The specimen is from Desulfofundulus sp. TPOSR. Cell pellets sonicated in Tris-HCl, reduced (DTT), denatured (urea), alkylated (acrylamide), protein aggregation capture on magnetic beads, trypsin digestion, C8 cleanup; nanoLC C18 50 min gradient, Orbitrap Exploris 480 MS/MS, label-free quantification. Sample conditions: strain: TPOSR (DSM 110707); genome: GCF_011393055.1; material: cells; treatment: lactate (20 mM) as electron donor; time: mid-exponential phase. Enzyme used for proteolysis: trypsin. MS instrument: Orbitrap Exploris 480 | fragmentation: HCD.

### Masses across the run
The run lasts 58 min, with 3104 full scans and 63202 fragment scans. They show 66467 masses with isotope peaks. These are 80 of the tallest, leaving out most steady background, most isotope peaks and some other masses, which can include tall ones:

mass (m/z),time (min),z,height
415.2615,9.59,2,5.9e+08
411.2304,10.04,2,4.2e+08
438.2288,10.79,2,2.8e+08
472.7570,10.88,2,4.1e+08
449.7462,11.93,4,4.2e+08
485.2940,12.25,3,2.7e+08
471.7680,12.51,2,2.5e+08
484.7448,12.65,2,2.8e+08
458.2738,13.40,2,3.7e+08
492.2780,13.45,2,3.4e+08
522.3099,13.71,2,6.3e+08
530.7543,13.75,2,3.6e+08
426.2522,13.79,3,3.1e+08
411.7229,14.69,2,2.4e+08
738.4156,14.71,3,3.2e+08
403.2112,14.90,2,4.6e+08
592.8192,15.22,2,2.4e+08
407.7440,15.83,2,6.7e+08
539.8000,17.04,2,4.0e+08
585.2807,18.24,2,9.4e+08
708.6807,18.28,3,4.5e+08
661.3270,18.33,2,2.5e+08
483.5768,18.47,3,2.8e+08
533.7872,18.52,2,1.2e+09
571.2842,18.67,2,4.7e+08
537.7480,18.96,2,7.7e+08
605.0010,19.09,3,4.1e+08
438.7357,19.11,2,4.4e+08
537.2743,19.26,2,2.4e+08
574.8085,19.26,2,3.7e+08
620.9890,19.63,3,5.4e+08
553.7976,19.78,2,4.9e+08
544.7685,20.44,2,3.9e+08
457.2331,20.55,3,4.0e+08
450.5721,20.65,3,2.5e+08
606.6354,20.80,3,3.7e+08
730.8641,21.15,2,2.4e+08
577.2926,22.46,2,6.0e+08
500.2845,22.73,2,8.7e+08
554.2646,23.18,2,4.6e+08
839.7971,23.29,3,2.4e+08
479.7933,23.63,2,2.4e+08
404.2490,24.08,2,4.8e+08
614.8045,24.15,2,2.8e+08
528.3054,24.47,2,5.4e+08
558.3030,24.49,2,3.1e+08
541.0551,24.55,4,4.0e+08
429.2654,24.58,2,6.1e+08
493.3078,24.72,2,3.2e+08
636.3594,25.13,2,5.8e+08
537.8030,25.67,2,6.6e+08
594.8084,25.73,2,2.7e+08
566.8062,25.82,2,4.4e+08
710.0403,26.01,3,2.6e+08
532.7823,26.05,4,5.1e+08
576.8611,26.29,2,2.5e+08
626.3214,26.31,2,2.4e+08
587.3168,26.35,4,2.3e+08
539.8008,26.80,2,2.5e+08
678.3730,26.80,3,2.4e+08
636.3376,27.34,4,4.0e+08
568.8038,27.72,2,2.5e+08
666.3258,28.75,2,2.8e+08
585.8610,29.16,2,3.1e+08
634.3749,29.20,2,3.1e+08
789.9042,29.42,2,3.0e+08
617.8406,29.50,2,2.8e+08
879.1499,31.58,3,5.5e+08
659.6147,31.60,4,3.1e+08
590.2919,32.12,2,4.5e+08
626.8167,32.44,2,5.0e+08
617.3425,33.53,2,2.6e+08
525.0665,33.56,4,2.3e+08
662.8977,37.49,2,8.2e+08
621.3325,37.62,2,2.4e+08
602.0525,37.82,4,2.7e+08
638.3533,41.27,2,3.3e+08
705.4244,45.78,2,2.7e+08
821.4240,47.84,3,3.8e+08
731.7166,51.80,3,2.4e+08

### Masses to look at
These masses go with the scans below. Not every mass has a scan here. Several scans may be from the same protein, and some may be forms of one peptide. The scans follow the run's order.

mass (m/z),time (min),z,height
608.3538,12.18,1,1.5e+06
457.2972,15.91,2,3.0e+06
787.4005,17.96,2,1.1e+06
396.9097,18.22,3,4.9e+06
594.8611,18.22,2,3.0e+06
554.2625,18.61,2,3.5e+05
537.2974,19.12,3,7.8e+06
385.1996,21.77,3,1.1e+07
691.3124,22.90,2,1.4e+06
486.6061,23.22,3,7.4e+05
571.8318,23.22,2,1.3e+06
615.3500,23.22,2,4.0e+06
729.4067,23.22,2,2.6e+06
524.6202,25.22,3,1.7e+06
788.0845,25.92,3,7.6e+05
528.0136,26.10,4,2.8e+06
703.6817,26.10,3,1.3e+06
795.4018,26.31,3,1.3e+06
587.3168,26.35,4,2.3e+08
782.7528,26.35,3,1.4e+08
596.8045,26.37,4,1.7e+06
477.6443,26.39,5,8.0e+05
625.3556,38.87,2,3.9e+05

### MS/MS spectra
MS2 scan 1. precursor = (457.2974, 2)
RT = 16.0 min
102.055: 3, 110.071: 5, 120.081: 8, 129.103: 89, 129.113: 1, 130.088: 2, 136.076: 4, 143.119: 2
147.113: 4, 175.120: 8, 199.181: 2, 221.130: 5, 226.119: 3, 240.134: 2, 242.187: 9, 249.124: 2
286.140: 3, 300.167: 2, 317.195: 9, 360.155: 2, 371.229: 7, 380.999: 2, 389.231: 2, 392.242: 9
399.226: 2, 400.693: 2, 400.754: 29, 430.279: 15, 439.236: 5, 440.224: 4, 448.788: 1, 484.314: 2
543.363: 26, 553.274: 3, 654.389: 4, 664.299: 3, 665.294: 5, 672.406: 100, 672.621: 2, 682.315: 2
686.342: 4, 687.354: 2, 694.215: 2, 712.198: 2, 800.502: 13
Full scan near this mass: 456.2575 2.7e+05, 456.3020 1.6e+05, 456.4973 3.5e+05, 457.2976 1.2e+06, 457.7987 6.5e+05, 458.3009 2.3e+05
Top candidate: IKELLAAR
Posterior probability: 0.95
Runners-up: -
Protein: Shikimate kinase (aroK, A0A1M6GF53, Desulfofundulus thermosubterraneus)
Ions assigned:
y6	672.406
y7++	400.754
y5	543.363
y4	430.279
y7	800.502
y7-NH3++	392.242
b2	242.187
y3	317.195
y1	175.120
b3	371.229
y6-H2O	654.389
imm(E)	102.055
y3-NH3	300.167
b4	484.314
p-NH3++	448.788
imm(R)	129.113

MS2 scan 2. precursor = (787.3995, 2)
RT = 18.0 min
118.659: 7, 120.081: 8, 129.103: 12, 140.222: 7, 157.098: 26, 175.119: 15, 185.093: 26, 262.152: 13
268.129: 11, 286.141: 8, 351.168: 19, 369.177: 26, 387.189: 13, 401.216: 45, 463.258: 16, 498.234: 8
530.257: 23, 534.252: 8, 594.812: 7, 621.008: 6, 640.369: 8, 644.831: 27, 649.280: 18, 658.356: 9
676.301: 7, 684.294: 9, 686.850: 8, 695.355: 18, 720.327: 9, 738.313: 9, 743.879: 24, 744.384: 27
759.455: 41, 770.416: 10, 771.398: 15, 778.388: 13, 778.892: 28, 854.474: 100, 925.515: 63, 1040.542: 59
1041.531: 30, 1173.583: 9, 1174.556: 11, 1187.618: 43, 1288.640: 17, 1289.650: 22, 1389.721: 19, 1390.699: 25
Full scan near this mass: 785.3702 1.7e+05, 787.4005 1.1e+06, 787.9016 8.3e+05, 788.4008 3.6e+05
Top candidate: SPTTFDAPVKEPER
Posterior probability: 0.99
Runners-up: -
Protein: Aldehyde:ferredoxin oxidoreductase (SAMN02745219_01163, A0A1M6EA57, Desulfofundulus thermosubterraneus)
Ions assigned:
y7	854.474
y8	925.515
y9	1040.542
y3	401.216
y10	1187.618
p-NH3++	778.892
y13++ M+1	744.384
y11++	644.831
b2	185.093
b4-H2O	369.177
a2	157.098
y13++	743.879
y4	530.257
y11 M+1	1289.650
y12	1389.721
b6	649.280
y12++	695.355
y11	1288.640
y8++	463.258
y1	175.119
p-H2O++	778.388
b4	387.189
b3-H2O	268.129
b11	1173.583
b7	720.327
y5	658.356
b3	286.141
imm(F)	120.081
b5	534.252
y12-NH3++	686.850

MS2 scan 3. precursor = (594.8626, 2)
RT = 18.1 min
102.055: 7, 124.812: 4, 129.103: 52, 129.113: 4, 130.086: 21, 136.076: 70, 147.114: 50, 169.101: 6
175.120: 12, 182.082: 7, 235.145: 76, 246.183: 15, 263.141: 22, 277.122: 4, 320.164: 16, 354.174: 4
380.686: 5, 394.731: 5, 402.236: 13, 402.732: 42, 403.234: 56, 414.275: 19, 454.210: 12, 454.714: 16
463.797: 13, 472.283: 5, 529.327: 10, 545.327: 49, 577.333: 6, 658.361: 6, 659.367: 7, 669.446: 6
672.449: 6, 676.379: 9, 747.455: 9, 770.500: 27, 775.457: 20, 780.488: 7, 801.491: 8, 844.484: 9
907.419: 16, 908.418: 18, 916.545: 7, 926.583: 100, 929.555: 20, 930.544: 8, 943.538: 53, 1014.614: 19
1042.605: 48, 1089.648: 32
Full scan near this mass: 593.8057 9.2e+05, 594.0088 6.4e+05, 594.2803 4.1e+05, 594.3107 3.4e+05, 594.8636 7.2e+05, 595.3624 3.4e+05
Top candidate: VYGVTRVPAVK
Posterior probability: 0.99
Runners-up: -
Protein: Aldehyde:ferredoxin oxidoreductase (SAMN02745219_01163, A0A1M6EA57, Desulfofundulus thermosubterraneus)
Ions assigned:
y9	926.583
a2	235.145
imm(Y)	136.076
b9	943.538
y1-H2O	129.103
y1	147.114
y10++	545.327
b10	1042.605
y10	1089.648
y7	770.500
b2	263.141
y1-NH3	130.086
b7	775.457
a10	1014.614
y4	414.275
b3	320.164
y2	246.183
y9++	463.797
a7	747.455
b6	676.379
y6	669.446
imm(R)	129.113

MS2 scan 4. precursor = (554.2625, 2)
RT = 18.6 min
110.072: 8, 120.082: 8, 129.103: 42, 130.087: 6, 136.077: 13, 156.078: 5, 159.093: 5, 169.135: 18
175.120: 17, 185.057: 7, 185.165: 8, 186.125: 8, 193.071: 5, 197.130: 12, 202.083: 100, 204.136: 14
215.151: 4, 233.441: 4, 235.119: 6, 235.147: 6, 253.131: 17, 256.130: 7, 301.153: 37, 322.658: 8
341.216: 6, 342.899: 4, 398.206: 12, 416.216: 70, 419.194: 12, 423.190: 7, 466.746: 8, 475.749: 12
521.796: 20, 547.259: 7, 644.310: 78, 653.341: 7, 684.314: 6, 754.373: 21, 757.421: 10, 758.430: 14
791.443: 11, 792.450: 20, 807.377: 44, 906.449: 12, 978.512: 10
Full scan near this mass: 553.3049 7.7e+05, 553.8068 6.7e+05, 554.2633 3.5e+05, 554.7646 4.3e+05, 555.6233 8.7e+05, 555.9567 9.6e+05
Top candidate: SNVYPMPDGK
Posterior probability: 0.99
Runners-up: -
Protein: Aldehyde:ferredoxin oxidoreductase (SAMN02745219_01163, A0A1M6EA57, Desulfofundulus thermosubterraneus)
Ions assigned:
b2	202.083
y6	644.310
y4	416.216
y7	807.377
y1-H2O	129.103
b3	301.153
y2	204.136
imm(Y)	136.077
y4-H2O	398.206
y8	906.449
y6++	322.658
y2-H2O	186.125
b2-NH3	185.057
y5	547.259
y1-NH3	130.087

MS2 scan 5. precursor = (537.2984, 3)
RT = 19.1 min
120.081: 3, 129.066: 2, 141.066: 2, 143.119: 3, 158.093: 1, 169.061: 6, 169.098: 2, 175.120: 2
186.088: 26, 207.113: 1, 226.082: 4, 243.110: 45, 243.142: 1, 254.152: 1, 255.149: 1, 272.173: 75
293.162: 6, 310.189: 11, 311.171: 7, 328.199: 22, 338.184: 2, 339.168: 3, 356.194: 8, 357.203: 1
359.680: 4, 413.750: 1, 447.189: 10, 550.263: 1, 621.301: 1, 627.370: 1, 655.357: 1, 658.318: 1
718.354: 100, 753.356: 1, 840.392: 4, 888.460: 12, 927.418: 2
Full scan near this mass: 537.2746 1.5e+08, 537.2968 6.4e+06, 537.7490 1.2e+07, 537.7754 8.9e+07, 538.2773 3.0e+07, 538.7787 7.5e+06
Top candidate: VPAVK(+42.01)GQGIPAYDPR
Posterior probability: 0.80
Runners-up: (+42.01)-VPAVKGQGIPAYDPR, 0.05
Too few site-determining ions to place the modification firmly.
Protein: Aldehyde:ferredoxin oxidoreductase (SAMN02745219_01163, A0A1M6EA57, Desulfofundulus thermosubterraneus)
Ions assigned, assuming the first:
y6	718.354
y2	272.173
internal GQG	243.110
internal GQ	186.088
y8	888.460
internal PAYD	447.189
internal K(+42.01)GQ	356.194
y6++	359.680
imm(K(ac))	143.119
y1	175.120
internal PA	169.098
y5	621.301
y2-NH3	255.149
y4	550.263
y1-NH3	158.093

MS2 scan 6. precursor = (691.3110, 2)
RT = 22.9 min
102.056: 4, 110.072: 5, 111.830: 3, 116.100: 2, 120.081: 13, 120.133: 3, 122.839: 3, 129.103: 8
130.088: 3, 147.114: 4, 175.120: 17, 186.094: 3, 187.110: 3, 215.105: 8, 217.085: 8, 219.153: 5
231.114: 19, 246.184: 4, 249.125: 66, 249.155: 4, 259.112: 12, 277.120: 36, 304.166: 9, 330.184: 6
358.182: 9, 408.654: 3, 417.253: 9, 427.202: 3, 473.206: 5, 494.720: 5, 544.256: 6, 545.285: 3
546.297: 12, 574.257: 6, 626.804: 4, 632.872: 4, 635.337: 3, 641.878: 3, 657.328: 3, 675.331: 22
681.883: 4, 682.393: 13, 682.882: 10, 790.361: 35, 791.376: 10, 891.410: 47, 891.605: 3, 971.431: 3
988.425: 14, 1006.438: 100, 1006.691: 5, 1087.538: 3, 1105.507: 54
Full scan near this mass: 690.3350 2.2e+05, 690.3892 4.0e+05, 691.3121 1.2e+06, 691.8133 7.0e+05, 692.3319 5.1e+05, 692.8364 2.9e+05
Top candidate: EFVDTDEEIER
Posterior probability: 0.99
Runners-up: -
Protein: Shikimate kinase (aroK, A0A1M6GF53, Desulfofundulus thermosubterraneus)
Ions assigned:
y8	1006.438
a2	249.125
y9	1105.507
y7	891.410
b2	277.120
y6	790.361
y5	675.331
y1	175.120
y8-H2O	988.425
imm(F)	120.081
b2-H2O	259.112
y4	546.297
y3	417.253
y2	304.166
b3-H2O	358.182
internal DT	217.085
internal VD	215.105
y9-H2O++	544.256
b5-H2O	574.257
b4-H2O	473.206
y8-H2O++	494.720
a1	102.056
internal VD-CO	187.110
y5-H2O	657.328

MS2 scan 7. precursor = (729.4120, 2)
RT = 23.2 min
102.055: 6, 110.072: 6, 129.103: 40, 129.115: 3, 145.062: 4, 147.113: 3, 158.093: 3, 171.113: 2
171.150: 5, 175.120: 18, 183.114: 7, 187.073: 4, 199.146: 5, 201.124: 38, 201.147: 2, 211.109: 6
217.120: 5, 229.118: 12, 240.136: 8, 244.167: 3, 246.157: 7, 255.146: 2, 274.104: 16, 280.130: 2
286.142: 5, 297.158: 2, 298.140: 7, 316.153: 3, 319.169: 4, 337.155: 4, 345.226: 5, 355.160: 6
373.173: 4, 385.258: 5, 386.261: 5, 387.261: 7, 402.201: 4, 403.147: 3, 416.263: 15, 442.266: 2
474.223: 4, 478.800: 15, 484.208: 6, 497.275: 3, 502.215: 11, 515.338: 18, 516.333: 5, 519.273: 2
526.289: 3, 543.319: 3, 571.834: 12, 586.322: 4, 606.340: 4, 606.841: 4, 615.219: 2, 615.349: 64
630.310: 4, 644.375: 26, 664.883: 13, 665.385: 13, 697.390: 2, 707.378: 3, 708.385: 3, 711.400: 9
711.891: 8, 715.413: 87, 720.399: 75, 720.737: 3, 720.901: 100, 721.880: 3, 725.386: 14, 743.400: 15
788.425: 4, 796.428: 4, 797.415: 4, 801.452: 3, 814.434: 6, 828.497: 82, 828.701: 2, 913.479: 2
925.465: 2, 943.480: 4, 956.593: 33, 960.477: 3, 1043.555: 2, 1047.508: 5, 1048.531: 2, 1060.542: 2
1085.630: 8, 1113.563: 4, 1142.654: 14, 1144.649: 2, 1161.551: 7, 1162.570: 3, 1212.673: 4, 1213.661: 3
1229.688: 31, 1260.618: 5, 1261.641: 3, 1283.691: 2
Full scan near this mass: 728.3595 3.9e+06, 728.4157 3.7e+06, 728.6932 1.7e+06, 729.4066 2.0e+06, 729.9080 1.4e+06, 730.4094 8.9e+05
Top candidate: EVSGEKLAEVAVAR
Posterior probability: 0.90
Runners-up: -
Protein: Aldehyde:ferredoxin oxidoreductase (SAMN02745219_01163, A0A1M6EA57, Desulfofundulus thermosubterraneus)
Ions assigned:
p-H2O++ M+1	720.901
y7	715.413
y8	828.497
p-H2O++	720.399
y12++	615.349
a2	201.124
y9	956.593
y12	1229.688
y6	644.375
y5	515.338
y1	175.120
internal SGE	274.104
b7	743.400
y4	416.263
y9++	478.800
y11	1142.654
b7-H2O	725.386
y13++ M+1	665.385
y13++	664.883
y11++	571.834
b2	229.118
b5	502.215
y10	1085.630
y2	246.157
b3-H2O	298.140
b8	814.434
b4-H2O	355.160
a1	102.055
b2-H2O	211.109
b5-H2O	484.208
y3	345.226
internal SG	145.062
y12-NH3++	606.841
internal SGEK	402.201
a5	474.223
b4	373.173
b9	943.480
y12-H2O++	606.340
y12-NH3	1212.673
internal GE	187.073
b6	630.310
b8-H2O	796.428
b8-NH3	797.415
b3	316.153
y1-NH3	158.093
y10++	543.319
imm(R)	129.115
internal EKLA	442.266
b9-H2O	925.465
b13	1283.691
internal VA	171.113

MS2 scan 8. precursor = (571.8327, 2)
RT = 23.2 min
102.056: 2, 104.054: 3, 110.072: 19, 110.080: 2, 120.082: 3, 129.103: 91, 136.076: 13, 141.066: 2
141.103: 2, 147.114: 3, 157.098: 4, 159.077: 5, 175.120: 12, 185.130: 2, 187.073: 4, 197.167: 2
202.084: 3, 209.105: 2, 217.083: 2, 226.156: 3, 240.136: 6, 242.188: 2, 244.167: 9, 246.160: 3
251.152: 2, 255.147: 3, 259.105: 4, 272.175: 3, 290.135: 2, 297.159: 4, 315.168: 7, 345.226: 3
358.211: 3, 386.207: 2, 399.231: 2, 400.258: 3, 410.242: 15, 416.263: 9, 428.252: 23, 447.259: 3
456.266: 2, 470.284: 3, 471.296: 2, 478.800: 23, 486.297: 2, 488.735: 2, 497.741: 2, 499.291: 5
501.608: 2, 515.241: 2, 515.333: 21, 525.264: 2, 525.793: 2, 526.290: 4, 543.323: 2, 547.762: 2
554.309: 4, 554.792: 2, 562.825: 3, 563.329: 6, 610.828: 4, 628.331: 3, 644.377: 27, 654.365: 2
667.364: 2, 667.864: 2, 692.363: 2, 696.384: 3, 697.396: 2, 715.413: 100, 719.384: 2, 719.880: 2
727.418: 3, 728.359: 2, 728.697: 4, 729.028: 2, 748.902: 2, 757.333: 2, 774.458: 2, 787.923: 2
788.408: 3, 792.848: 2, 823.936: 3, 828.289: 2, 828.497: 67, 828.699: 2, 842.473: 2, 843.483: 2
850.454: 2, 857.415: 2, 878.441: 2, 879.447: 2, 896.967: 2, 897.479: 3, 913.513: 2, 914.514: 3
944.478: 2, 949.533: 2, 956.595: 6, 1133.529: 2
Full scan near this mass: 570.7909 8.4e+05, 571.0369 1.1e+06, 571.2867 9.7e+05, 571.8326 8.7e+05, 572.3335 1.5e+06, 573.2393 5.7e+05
Against scan 7, the neutral mass is about 315.16 Da lighter. The two peak together, so the shorter may have broken off the longer in the ion source. Shared peaks include that scan's y4, y5, y6, y7, y8, y9, y9++ and y10++. Moved by the same mass: scan 7's b7 to 428.252 (b4 here), b9 to 628.331 (b6 here).
Top candidate: GEKLAEVAVAR
Posterior probability: 0.99
Runners-up: -
Protein: Aldehyde:ferredoxin oxidoreductase (SAMN02745219_01163, A0A1M6EA57, Desulfofundulus thermosubterraneus)
Ions assigned:
y7	715.413
y8	828.497
y6	644.377
y9++	478.800
b4	428.252
y5	515.333
b4-H2O	410.242
y1	175.120
y4	416.263
b3	315.168
y9	956.595
b5	499.291
a2	159.077
b2	187.073
b3-H2O	297.159
p-H2O++	562.825
y2	246.160
y9-NH3++	470.284
y3	345.226
a4	400.258
y7++	358.211
b6	628.331
imm(E)	102.056
y10++	543.323
internal LA	185.130
internal KL	242.188
a5	471.296

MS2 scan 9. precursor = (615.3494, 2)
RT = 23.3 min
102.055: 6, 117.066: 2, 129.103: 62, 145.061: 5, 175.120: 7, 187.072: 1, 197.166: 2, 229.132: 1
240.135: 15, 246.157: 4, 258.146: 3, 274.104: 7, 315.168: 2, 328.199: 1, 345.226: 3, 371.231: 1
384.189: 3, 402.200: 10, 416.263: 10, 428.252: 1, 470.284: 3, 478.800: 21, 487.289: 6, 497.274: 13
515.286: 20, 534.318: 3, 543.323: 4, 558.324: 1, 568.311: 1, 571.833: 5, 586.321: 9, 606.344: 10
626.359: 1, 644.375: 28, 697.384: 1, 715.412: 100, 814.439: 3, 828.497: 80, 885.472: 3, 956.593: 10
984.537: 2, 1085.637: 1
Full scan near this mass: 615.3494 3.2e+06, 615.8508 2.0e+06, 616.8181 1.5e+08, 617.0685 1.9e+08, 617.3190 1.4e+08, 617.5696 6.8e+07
Relative to scan 8, this peptide measures about 87.03 Da heavier. The two peak together, so the shorter may have broken off the longer in the ion source. Shared peaks include that scan's y3, y4, y6, y7, y8, y9, y9++ and y10++. Moved by the same mass: scan 8's b2 to 274.104 (b3 here), b3 to 402.200 (b4 here), b4 to 515.286 (b5 here), b5 to 586.321 (b6 here).
Top candidate: SGEKLAEVAVAR
Posterior probability: 0.99
Runners-up: -
Protein: Aldehyde:ferredoxin oxidoreductase (SAMN02745219_01163, A0A1M6EA57, Desulfofundulus thermosubterraneus)
Ions assigned:
y7	715.412
y8	828.497
y6	644.375
y9++	478.800
b5	515.286
internal EK-H2O	240.135
b5-H2O	497.274
y9	956.593
p-H2O++	606.344
b4	402.200
y4	416.263
b6	586.321
y1	175.120
b3	274.104
a5	487.289
imm(E)	102.055
b2	145.061
y11++	571.833
y2	246.157
y10++	543.323
b4-H2O	384.189
b9	885.472
y3	345.226
internal EK	258.146
b8	814.439
y10-H2O++	534.318
y9-NH3++	470.284
b10	984.537
internal GEK	315.168
a2	117.066
y10	1085.637
y2-NH3	229.132
internal GE	187.072
a6	558.324
internal EKL	371.231
y6-H2O	626.359
b6-H2O	568.311
internal GEKL	428.252
y3-NH3	328.199

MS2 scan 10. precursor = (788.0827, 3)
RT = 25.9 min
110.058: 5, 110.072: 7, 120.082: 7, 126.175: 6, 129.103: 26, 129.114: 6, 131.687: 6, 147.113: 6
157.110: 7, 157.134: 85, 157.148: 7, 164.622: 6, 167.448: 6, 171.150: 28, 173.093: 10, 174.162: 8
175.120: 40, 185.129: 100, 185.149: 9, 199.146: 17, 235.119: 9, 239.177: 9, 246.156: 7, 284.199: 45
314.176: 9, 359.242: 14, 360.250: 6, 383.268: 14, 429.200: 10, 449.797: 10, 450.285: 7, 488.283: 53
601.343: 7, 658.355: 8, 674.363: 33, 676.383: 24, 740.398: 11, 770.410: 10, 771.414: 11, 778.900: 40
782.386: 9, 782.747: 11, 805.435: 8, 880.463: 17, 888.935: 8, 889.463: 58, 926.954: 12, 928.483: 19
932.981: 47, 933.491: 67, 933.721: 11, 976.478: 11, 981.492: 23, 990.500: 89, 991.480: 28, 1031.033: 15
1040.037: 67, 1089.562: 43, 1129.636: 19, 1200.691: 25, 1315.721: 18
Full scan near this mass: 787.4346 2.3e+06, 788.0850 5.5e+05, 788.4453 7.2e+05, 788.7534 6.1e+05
Top candidate: AIVVDSP(+15.99)TTFDAPVKEPERFK
Posterior probability: 0.70
Runners-up: -
Protein: Aldehyde:ferredoxin oxidoreductase (SAMN02745219_01163, A0A1M6EA57, Desulfofundulus thermosubterraneus), if the peptide is right
Ions assigned:
b2	185.129
y17++	990.500
a2	157.134
y18++	1040.037
y15++	889.463
y16++	932.981
b3	284.199
y19++	1089.562
internal VV-CO	171.150
y1-H2O	129.103
y10	1200.691
y5	676.383
y17-H2O++	981.492
y9	1129.636
y11	1315.721
internal VV	199.146
y15-H2O++	880.463
y18-H2O++	1031.033
b4	383.268
b15-H2O++	770.410
y6	805.435
y11++	658.355
imm(F)	120.082
y3	450.285
imm(R)	129.114
y1	147.113

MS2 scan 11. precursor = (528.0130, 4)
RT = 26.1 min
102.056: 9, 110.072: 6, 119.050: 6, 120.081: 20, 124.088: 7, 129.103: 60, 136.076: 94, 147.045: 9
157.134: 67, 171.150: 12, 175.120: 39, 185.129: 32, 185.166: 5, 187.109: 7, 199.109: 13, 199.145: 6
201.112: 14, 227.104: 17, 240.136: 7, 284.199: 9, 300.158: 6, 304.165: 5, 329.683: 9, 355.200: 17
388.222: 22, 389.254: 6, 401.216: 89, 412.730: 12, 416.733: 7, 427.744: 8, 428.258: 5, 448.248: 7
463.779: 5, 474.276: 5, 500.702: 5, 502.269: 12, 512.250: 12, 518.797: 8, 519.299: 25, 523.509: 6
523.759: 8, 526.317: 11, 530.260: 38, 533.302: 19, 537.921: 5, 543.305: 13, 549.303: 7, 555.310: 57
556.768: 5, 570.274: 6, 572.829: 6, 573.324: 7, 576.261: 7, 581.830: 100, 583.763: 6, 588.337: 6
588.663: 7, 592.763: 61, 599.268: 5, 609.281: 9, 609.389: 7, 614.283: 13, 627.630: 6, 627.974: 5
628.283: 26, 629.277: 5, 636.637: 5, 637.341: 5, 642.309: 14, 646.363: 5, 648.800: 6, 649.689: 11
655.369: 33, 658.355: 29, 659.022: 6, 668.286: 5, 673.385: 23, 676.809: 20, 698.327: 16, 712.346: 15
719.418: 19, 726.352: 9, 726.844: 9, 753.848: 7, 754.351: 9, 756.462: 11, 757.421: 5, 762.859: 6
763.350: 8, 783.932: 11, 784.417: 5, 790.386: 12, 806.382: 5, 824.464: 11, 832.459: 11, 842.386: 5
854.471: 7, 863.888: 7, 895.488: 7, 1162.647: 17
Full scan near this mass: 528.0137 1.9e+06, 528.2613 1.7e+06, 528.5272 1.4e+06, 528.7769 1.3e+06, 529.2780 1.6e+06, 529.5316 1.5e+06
Compared with scan 2, the neutral mass is about 535.24 Da heavier. Shared peaks include scan 2's y1, y3, y4, y5 and y7.
Top candidate: AIVVDSPTTFDAPVKEPER, carrying a calcium ion in place of two protons (+37.947 Da) at an undetermined site
Posterior probability: 0.90
Runners-up: -
Protein: Aldehyde:ferredoxin oxidoreductase (SAMN02745219_01163, A0A1M6EA57, Desulfofundulus thermosubterraneus)
Ions assigned:
y3	401.216
a2	157.134
y1	175.120
y4	530.260
b2	185.129
y5	658.355
imm(F)	120.081
internal KEP	355.200
y3++	201.112
y17+++	642.309
y4-H2O	512.250
b15++	790.386
y5++	329.683
imm(E)	102.056
b3	284.199
y13-NH3++	754.351
y16+++	609.281
p-NH3++++	523.759
y7++	427.744
y15++	863.888
y7	854.471
y13-H2O++	753.848
y15+++	576.261
p-H2O++++	523.509
y13++	762.859
internal PTT	300.158
y6	757.421
y14+++	537.921
y14++	806.382
y2	304.165

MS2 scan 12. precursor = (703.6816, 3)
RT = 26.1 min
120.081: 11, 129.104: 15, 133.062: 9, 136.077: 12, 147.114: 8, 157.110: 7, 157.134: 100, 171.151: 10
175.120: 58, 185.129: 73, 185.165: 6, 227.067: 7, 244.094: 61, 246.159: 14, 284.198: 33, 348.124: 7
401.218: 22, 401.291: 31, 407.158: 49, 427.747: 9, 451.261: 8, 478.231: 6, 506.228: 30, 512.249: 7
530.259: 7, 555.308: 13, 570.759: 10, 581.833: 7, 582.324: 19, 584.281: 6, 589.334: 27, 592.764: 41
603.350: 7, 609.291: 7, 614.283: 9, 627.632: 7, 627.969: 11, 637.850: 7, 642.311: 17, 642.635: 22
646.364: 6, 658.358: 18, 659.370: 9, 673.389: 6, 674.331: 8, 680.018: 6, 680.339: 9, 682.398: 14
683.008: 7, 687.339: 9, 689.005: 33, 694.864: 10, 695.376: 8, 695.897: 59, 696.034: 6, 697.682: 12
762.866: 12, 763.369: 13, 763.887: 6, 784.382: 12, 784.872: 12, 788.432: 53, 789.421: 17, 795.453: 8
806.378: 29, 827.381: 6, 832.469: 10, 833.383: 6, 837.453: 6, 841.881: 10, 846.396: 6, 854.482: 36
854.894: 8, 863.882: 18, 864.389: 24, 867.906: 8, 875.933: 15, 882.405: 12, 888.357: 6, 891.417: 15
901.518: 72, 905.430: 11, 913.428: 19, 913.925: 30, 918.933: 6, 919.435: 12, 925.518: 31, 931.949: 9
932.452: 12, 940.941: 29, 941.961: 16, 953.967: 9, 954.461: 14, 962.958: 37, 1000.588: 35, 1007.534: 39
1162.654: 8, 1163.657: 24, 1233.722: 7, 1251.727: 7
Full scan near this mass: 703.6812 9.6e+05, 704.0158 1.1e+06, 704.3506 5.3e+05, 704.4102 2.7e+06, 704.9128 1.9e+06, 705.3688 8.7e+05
Same neutral mass as scan 11, at another charge and at about the same time. Recurring here: scan 11's y4, y5, y7, y7++, y13++, y14++, y15++ and y17+++.
Top candidate: AIVVDSPTTFDAPVKEPER + a calcium ion in place of two protons (+37.947 Da) (site open)
Posterior probability: 0.90
Runners-up: -
Protein: Aldehyde:ferredoxin oxidoreductase (SAMN02745219_01163, A0A1M6EA57, Desulfofundulus thermosubterraneus)
Ions assigned:
a2	157.134
b2	185.129
y1	175.120
y17++	962.958
y7	854.482
b3	284.198
y8	925.518
y16++ M+1	913.925
y14++	806.378
y15++ M+1	864.389
y3	401.218
y16++	913.428
y15++	863.882
y5	658.358
y17+++	642.311
y17-NH3++	954.461
y13++ M+1	763.369
y13++	762.866
p-H2O+++	697.682
imm(F)	120.081
y17-H2O++	953.967
y7++	427.747
y15-H2O++	854.894
y1-H2O	157.110
y4	530.259
y4-H2O	512.249
y7-NH3	837.453
b16-NH3++	846.396

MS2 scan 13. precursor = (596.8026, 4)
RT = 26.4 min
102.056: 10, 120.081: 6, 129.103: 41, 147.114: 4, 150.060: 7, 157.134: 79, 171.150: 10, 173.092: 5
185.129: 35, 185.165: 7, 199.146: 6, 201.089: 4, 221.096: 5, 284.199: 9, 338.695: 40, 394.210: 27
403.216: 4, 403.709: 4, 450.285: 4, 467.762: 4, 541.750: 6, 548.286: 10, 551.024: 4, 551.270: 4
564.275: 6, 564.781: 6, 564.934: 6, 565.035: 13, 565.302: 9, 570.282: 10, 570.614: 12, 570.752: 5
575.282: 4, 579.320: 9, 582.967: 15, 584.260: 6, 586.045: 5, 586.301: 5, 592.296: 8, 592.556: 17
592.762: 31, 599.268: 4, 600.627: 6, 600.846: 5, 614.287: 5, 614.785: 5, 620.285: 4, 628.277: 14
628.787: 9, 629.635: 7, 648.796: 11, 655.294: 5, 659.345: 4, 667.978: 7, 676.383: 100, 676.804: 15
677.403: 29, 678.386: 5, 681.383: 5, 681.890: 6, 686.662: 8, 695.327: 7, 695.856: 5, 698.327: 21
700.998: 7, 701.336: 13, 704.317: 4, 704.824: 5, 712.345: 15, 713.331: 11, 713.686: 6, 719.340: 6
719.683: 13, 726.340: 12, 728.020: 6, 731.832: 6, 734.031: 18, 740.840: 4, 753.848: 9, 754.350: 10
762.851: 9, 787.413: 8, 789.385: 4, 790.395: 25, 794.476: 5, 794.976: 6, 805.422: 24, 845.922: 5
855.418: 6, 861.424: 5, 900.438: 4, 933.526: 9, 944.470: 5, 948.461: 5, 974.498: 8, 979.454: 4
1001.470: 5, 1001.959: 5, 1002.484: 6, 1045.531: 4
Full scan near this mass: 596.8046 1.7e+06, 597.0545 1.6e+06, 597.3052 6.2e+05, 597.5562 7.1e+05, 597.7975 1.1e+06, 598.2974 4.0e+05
Compared with scan 12, the neutral mass is about 275.16 Da heavier. Recurring here: that scan's b2 and b3. Moved by the same mass, divided by the ion's charge: that scan's y1 to 450.285 (y3 here), y3 to 676.383 (y5 here), y4 to 805.422 (y6 here), y5 to 933.526 (y7 here), y13++ to 900.438 (y15++ here).
Top candidate: AIVVDSPTTFDAPVKEPERFK with a calcium ion in place of two protons (+37.947 Da); the site is not settled
Posterior probability: 0.90
Runners-up: -
Protein: Aldehyde:ferredoxin oxidoreductase (SAMN02745219_01163, A0A1M6EA57, Desulfofundulus thermosubterraneus)
Ions assigned:
y5	676.383
a2	157.134
y1-H2O	129.103
y5++	338.695
b2	185.129
y6-H2O++	394.210
b15++	790.395
y6	805.422
y19+++	734.031
p-NH3++++	592.556
y18+++ M+1	701.336
imm(E)	102.056
internal VV-CO	171.150
b3	284.199
y7	933.526
y4	579.320
p-H2O++++	592.296
y6-H2O	787.413
y17+++	667.978
y18+++	700.998
y16+++	629.635
imm(F)	120.081
internal VV	199.146
y15+++	600.627
y10++	600.846
y17++	1001.470
y6++	403.216
y1	147.114
y3	450.285
y5-NH3	659.345
y15++	900.438

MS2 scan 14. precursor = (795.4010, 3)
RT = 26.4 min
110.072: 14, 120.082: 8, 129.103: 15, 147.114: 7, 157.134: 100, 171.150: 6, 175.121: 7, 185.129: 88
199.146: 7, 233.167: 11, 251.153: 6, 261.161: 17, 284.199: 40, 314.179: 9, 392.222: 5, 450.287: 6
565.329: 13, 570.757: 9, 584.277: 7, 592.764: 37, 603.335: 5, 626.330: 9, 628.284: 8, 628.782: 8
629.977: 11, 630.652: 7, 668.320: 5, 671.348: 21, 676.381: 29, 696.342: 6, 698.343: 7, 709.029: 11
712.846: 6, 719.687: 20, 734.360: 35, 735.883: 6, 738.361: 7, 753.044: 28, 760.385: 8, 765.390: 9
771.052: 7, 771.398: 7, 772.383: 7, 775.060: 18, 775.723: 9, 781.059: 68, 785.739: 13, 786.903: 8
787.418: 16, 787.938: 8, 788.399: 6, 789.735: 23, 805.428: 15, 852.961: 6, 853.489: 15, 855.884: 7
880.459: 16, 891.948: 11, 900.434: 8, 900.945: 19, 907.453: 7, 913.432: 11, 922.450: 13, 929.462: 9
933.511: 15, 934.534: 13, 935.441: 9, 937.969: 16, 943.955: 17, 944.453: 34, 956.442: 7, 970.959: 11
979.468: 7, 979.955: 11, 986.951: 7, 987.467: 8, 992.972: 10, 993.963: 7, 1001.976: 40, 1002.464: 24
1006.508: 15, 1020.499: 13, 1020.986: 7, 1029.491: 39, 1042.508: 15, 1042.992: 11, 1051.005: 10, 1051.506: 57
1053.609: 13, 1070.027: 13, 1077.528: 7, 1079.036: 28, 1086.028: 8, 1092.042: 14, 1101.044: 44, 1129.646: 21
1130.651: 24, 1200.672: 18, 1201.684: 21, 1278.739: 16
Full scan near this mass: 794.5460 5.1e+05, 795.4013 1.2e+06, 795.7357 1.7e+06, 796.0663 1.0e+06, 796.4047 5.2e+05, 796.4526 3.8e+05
Same neutral mass as scan 13, in a different charge state and at about the same time. Shared peaks include that scan's b2, b3, y1, y3, y5, y6, y7 and y15++.
Top candidate: AIVVDSPTTFDAPVKEPERFK with a calcium ion in place of two protons (+37.947 Da); the site is not settled
Posterior probability: 0.90
Runners-up: -
Protein: Aldehyde:ferredoxin oxidoreductase (SAMN02745219_01163, A0A1M6EA57, Desulfofundulus thermosubterraneus)
Ions assigned:
a2	157.134
b2	185.129
b3	284.199
y16++ M+1	944.453
y5	676.381
y9 M+1	1130.651
p-NH3+++	789.735
y9	1129.646
y10 M+1	1201.684
y10	1200.672
y16++	943.955
y6-H2O	787.418
y18-NH3++	1042.508
y7	933.511
y1-H2O	129.103
y6	805.428
y19-NH3++	1092.042
y9++	565.329
y17-NH3++	992.972
y18++	1051.005
y16-NH3++	935.441
imm(F)	120.082
y15++	900.434
y1	147.114
y6-NH3	788.399
y3	450.287
y11-H2O++	668.320

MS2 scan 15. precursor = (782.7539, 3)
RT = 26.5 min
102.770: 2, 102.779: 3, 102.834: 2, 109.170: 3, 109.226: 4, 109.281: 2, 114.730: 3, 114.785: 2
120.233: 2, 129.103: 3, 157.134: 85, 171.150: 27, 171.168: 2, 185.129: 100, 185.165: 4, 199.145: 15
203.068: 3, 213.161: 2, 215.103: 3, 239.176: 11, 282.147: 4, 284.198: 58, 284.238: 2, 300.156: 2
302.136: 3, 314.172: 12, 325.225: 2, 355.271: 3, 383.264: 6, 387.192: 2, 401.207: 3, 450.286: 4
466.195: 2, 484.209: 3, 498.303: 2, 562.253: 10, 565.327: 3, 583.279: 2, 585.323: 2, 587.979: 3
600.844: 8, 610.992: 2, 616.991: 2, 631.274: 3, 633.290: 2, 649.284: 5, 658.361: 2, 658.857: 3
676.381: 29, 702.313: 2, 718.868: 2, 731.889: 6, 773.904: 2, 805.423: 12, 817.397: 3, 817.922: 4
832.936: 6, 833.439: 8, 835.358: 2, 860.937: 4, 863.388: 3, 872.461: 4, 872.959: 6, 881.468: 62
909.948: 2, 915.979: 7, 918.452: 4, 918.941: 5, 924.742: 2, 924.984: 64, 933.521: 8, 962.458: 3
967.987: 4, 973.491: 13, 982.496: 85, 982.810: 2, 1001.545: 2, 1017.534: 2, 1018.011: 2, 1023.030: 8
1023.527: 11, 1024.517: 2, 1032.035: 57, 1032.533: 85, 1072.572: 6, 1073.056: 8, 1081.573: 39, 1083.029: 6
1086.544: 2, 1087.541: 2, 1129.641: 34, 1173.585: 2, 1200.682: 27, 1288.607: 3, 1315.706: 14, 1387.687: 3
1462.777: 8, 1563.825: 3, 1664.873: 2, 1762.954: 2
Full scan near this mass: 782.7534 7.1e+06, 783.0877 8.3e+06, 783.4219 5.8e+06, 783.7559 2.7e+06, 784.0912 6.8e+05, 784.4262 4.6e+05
Against scan 14, this peptide measures about 37.94 Da lighter. Recurring here: that scan's b3, y3, y5, y6, y7, y9, y9++ and y10. Moved by the same mass, divided by the ion's charge: that scan's y15++ to 881.468, y16++ to 924.984, y18++ to 1032.035.
Top candidate: AIVVDSPTTFDAPVKEPERFK
Posterior probability: 0.99
Runners-up: -
Protein: Aldehyde:ferredoxin oxidoreductase (SAMN02745219_01163, A0A1M6EA57, Desulfofundulus thermosubterraneus)
Ions assigned:
b2	185.129
y17++	982.496
y18++ M+1	1032.533
a2	157.134
y16++	924.984
y15++	881.468
b3	284.198
y18++	1032.035
y19++	1081.573
y9	1129.641
y5	676.381
y10	1200.682
internal VV-CO	171.150
internal VV	199.145
y11	1315.706
y17-H2O++	973.491
internal VVD	314.172
y6	805.423
y18-NH3++	1023.527
internal PTTFD	562.253
y10++	600.844
y12	1462.777
y7	933.521
y18-H2O++	1023.030
y19-NH3++	1073.056
y14++ M+1	833.439
y16-H2O++	915.979
y14++	832.936
y12++	731.889
y15-NH3++	872.959
b4	383.264
y3	450.286
internal IV-CO	185.165
y15-H2O++	872.461
internal PTT-H2O	282.147
y1-H2O	129.103
y11++ M+1	658.857
internal VVDS	401.207
internal VDS	302.136
a4	355.271
y9++	565.327
internal VD	215.103
y13	1563.825
internal DS	203.068
y11++	658.361
internal IV	213.161
b6	585.323
y14	1664.873
y13-NH3++	773.904
internal PTTFDA	633.290
internal SPTT	387.192
internal PVK	325.225
internal PTT	300.156

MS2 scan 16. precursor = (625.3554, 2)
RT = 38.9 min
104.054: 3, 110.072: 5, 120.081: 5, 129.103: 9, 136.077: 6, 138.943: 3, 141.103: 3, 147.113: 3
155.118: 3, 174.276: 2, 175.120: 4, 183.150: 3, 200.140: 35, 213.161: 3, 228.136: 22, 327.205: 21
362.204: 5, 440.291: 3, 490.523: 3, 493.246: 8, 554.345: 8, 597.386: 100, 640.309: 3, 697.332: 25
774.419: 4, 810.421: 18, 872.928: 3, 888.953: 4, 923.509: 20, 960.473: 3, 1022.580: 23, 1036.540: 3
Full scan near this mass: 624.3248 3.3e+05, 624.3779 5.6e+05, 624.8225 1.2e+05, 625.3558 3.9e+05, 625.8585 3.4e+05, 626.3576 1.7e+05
Top candidate: NIVLIGFMGTGK
Posterior probability: 0.99
Runners-up: -
Protein: Shikimate kinase (aroK, A0A1M6GF53, Desulfofundulus thermosubterraneus)
Ions assigned:
a2	200.140
y7	697.332
y10	1022.580
b2	228.136
b3	327.205
y9	923.509
y8	810.421
y1-H2O	129.103
y5	493.246
y4	362.204
imm(F)	120.081
y6	640.309
internal IV	213.161
imm(M)	104.054
b4	440.291
y1	147.113

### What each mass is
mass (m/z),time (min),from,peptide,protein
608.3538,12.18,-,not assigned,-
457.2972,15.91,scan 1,IKELLAAR,aroK
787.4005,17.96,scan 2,SPTTFDAPVKEPER,Aldehyde:ferredoxin oxidoreductase (A0A1M6EA57)
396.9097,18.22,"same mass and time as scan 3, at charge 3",VYGVTRVPAVK,Aldehyde:ferredoxin oxidoreductase (A0A1M6EA57)
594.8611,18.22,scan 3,VYGVTRVPAVK,Aldehyde:ferredoxin oxidoreductase (A0A1M6EA57)
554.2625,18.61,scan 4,SNVYPMPDGK,Aldehyde:ferredoxin oxidoreductase (A0A1M6EA57)
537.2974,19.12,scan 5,VPAVK(+42.01)GQGIPAYDPR (site uncertain),Aldehyde:ferredoxin oxidoreductase (A0A1M6EA57)
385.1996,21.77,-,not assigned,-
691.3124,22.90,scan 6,EFVDTDEEIER,aroK
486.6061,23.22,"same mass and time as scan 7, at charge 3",EVSGEKLAEVAVAR,Aldehyde:ferredoxin oxidoreductase (A0A1M6EA57)
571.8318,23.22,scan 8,GEKLAEVAVAR,Aldehyde:ferredoxin oxidoreductase (A0A1M6EA57)
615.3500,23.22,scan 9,SGEKLAEVAVAR,Aldehyde:ferredoxin oxidoreductase (A0A1M6EA57)
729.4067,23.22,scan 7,EVSGEKLAEVAVAR,Aldehyde:ferredoxin oxidoreductase (A0A1M6EA57)
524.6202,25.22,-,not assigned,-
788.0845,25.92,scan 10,AIVVDSP(+15.99)TTFDAPVKEPERFK (uncertain),"Aldehyde:ferredoxin oxidoreductase (A0A1M6EA57), if the peptide is right"
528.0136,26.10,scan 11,AIVVDSPTTFDAPVKEPER + a calcium ion in place of two protons (+37.947 Da) (site open),Aldehyde:ferredoxin oxidoreductase (A0A1M6EA57)
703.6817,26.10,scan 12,AIVVDSPTTFDAPVKEPER with a calcium ion in place of two protons (+37.947 Da); the site is not settled,Aldehyde:ferredoxin oxidoreductase (A0A1M6EA57)
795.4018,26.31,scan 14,AIVVDSPTTFDAPVKEPERFK with a calcium ion in place of two protons (+37.947 Da); the site is not settled,Aldehyde:ferredoxin oxidoreductase (A0A1M6EA57)
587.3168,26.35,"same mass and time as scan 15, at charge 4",AIVVDSPTTFDAPVKEPERFK,Aldehyde:ferredoxin oxidoreductase (A0A1M6EA57)
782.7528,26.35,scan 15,AIVVDSPTTFDAPVKEPERFK,Aldehyde:ferredoxin oxidoreductase (A0A1M6EA57)
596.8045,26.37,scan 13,AIVVDSPTTFDAPVKEPERFK + a calcium ion in place of two protons (+37.947 Da) (site open),Aldehyde:ferredoxin oxidoreductase (A0A1M6EA57)
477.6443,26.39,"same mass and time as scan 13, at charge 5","AIVVDSPTTFDAPVKEPERFK plus a calcium ion in place of two protons (+37.947 Da), site not determined",Aldehyde:ferredoxin oxidoreductase (A0A1M6EA57)
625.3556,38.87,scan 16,NIVLIGFMGTGK,aroK

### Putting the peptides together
- Scans 1, 6 and 16: 3 peptides of Shikimate kinase (aroK, A0A1M6GF53, Desulfofundulus thermosubterraneus). These scans cover residues 3-14, 28-38 and 130-137 of its 172 residues.
- Scans 2, 3, 4, 5, 7, 8, 9, 11, 12, 13, 14 and 15: 9 peptides of Aldehyde:ferredoxin oxidoreductase (SAMN02745219_01163, A0A1M6EA57, Desulfofundulus thermosubterraneus). These scans cover residues 201-221, 274-287, 304-313 and 403-423 of its 576 residues. Scan 10 may belong here too.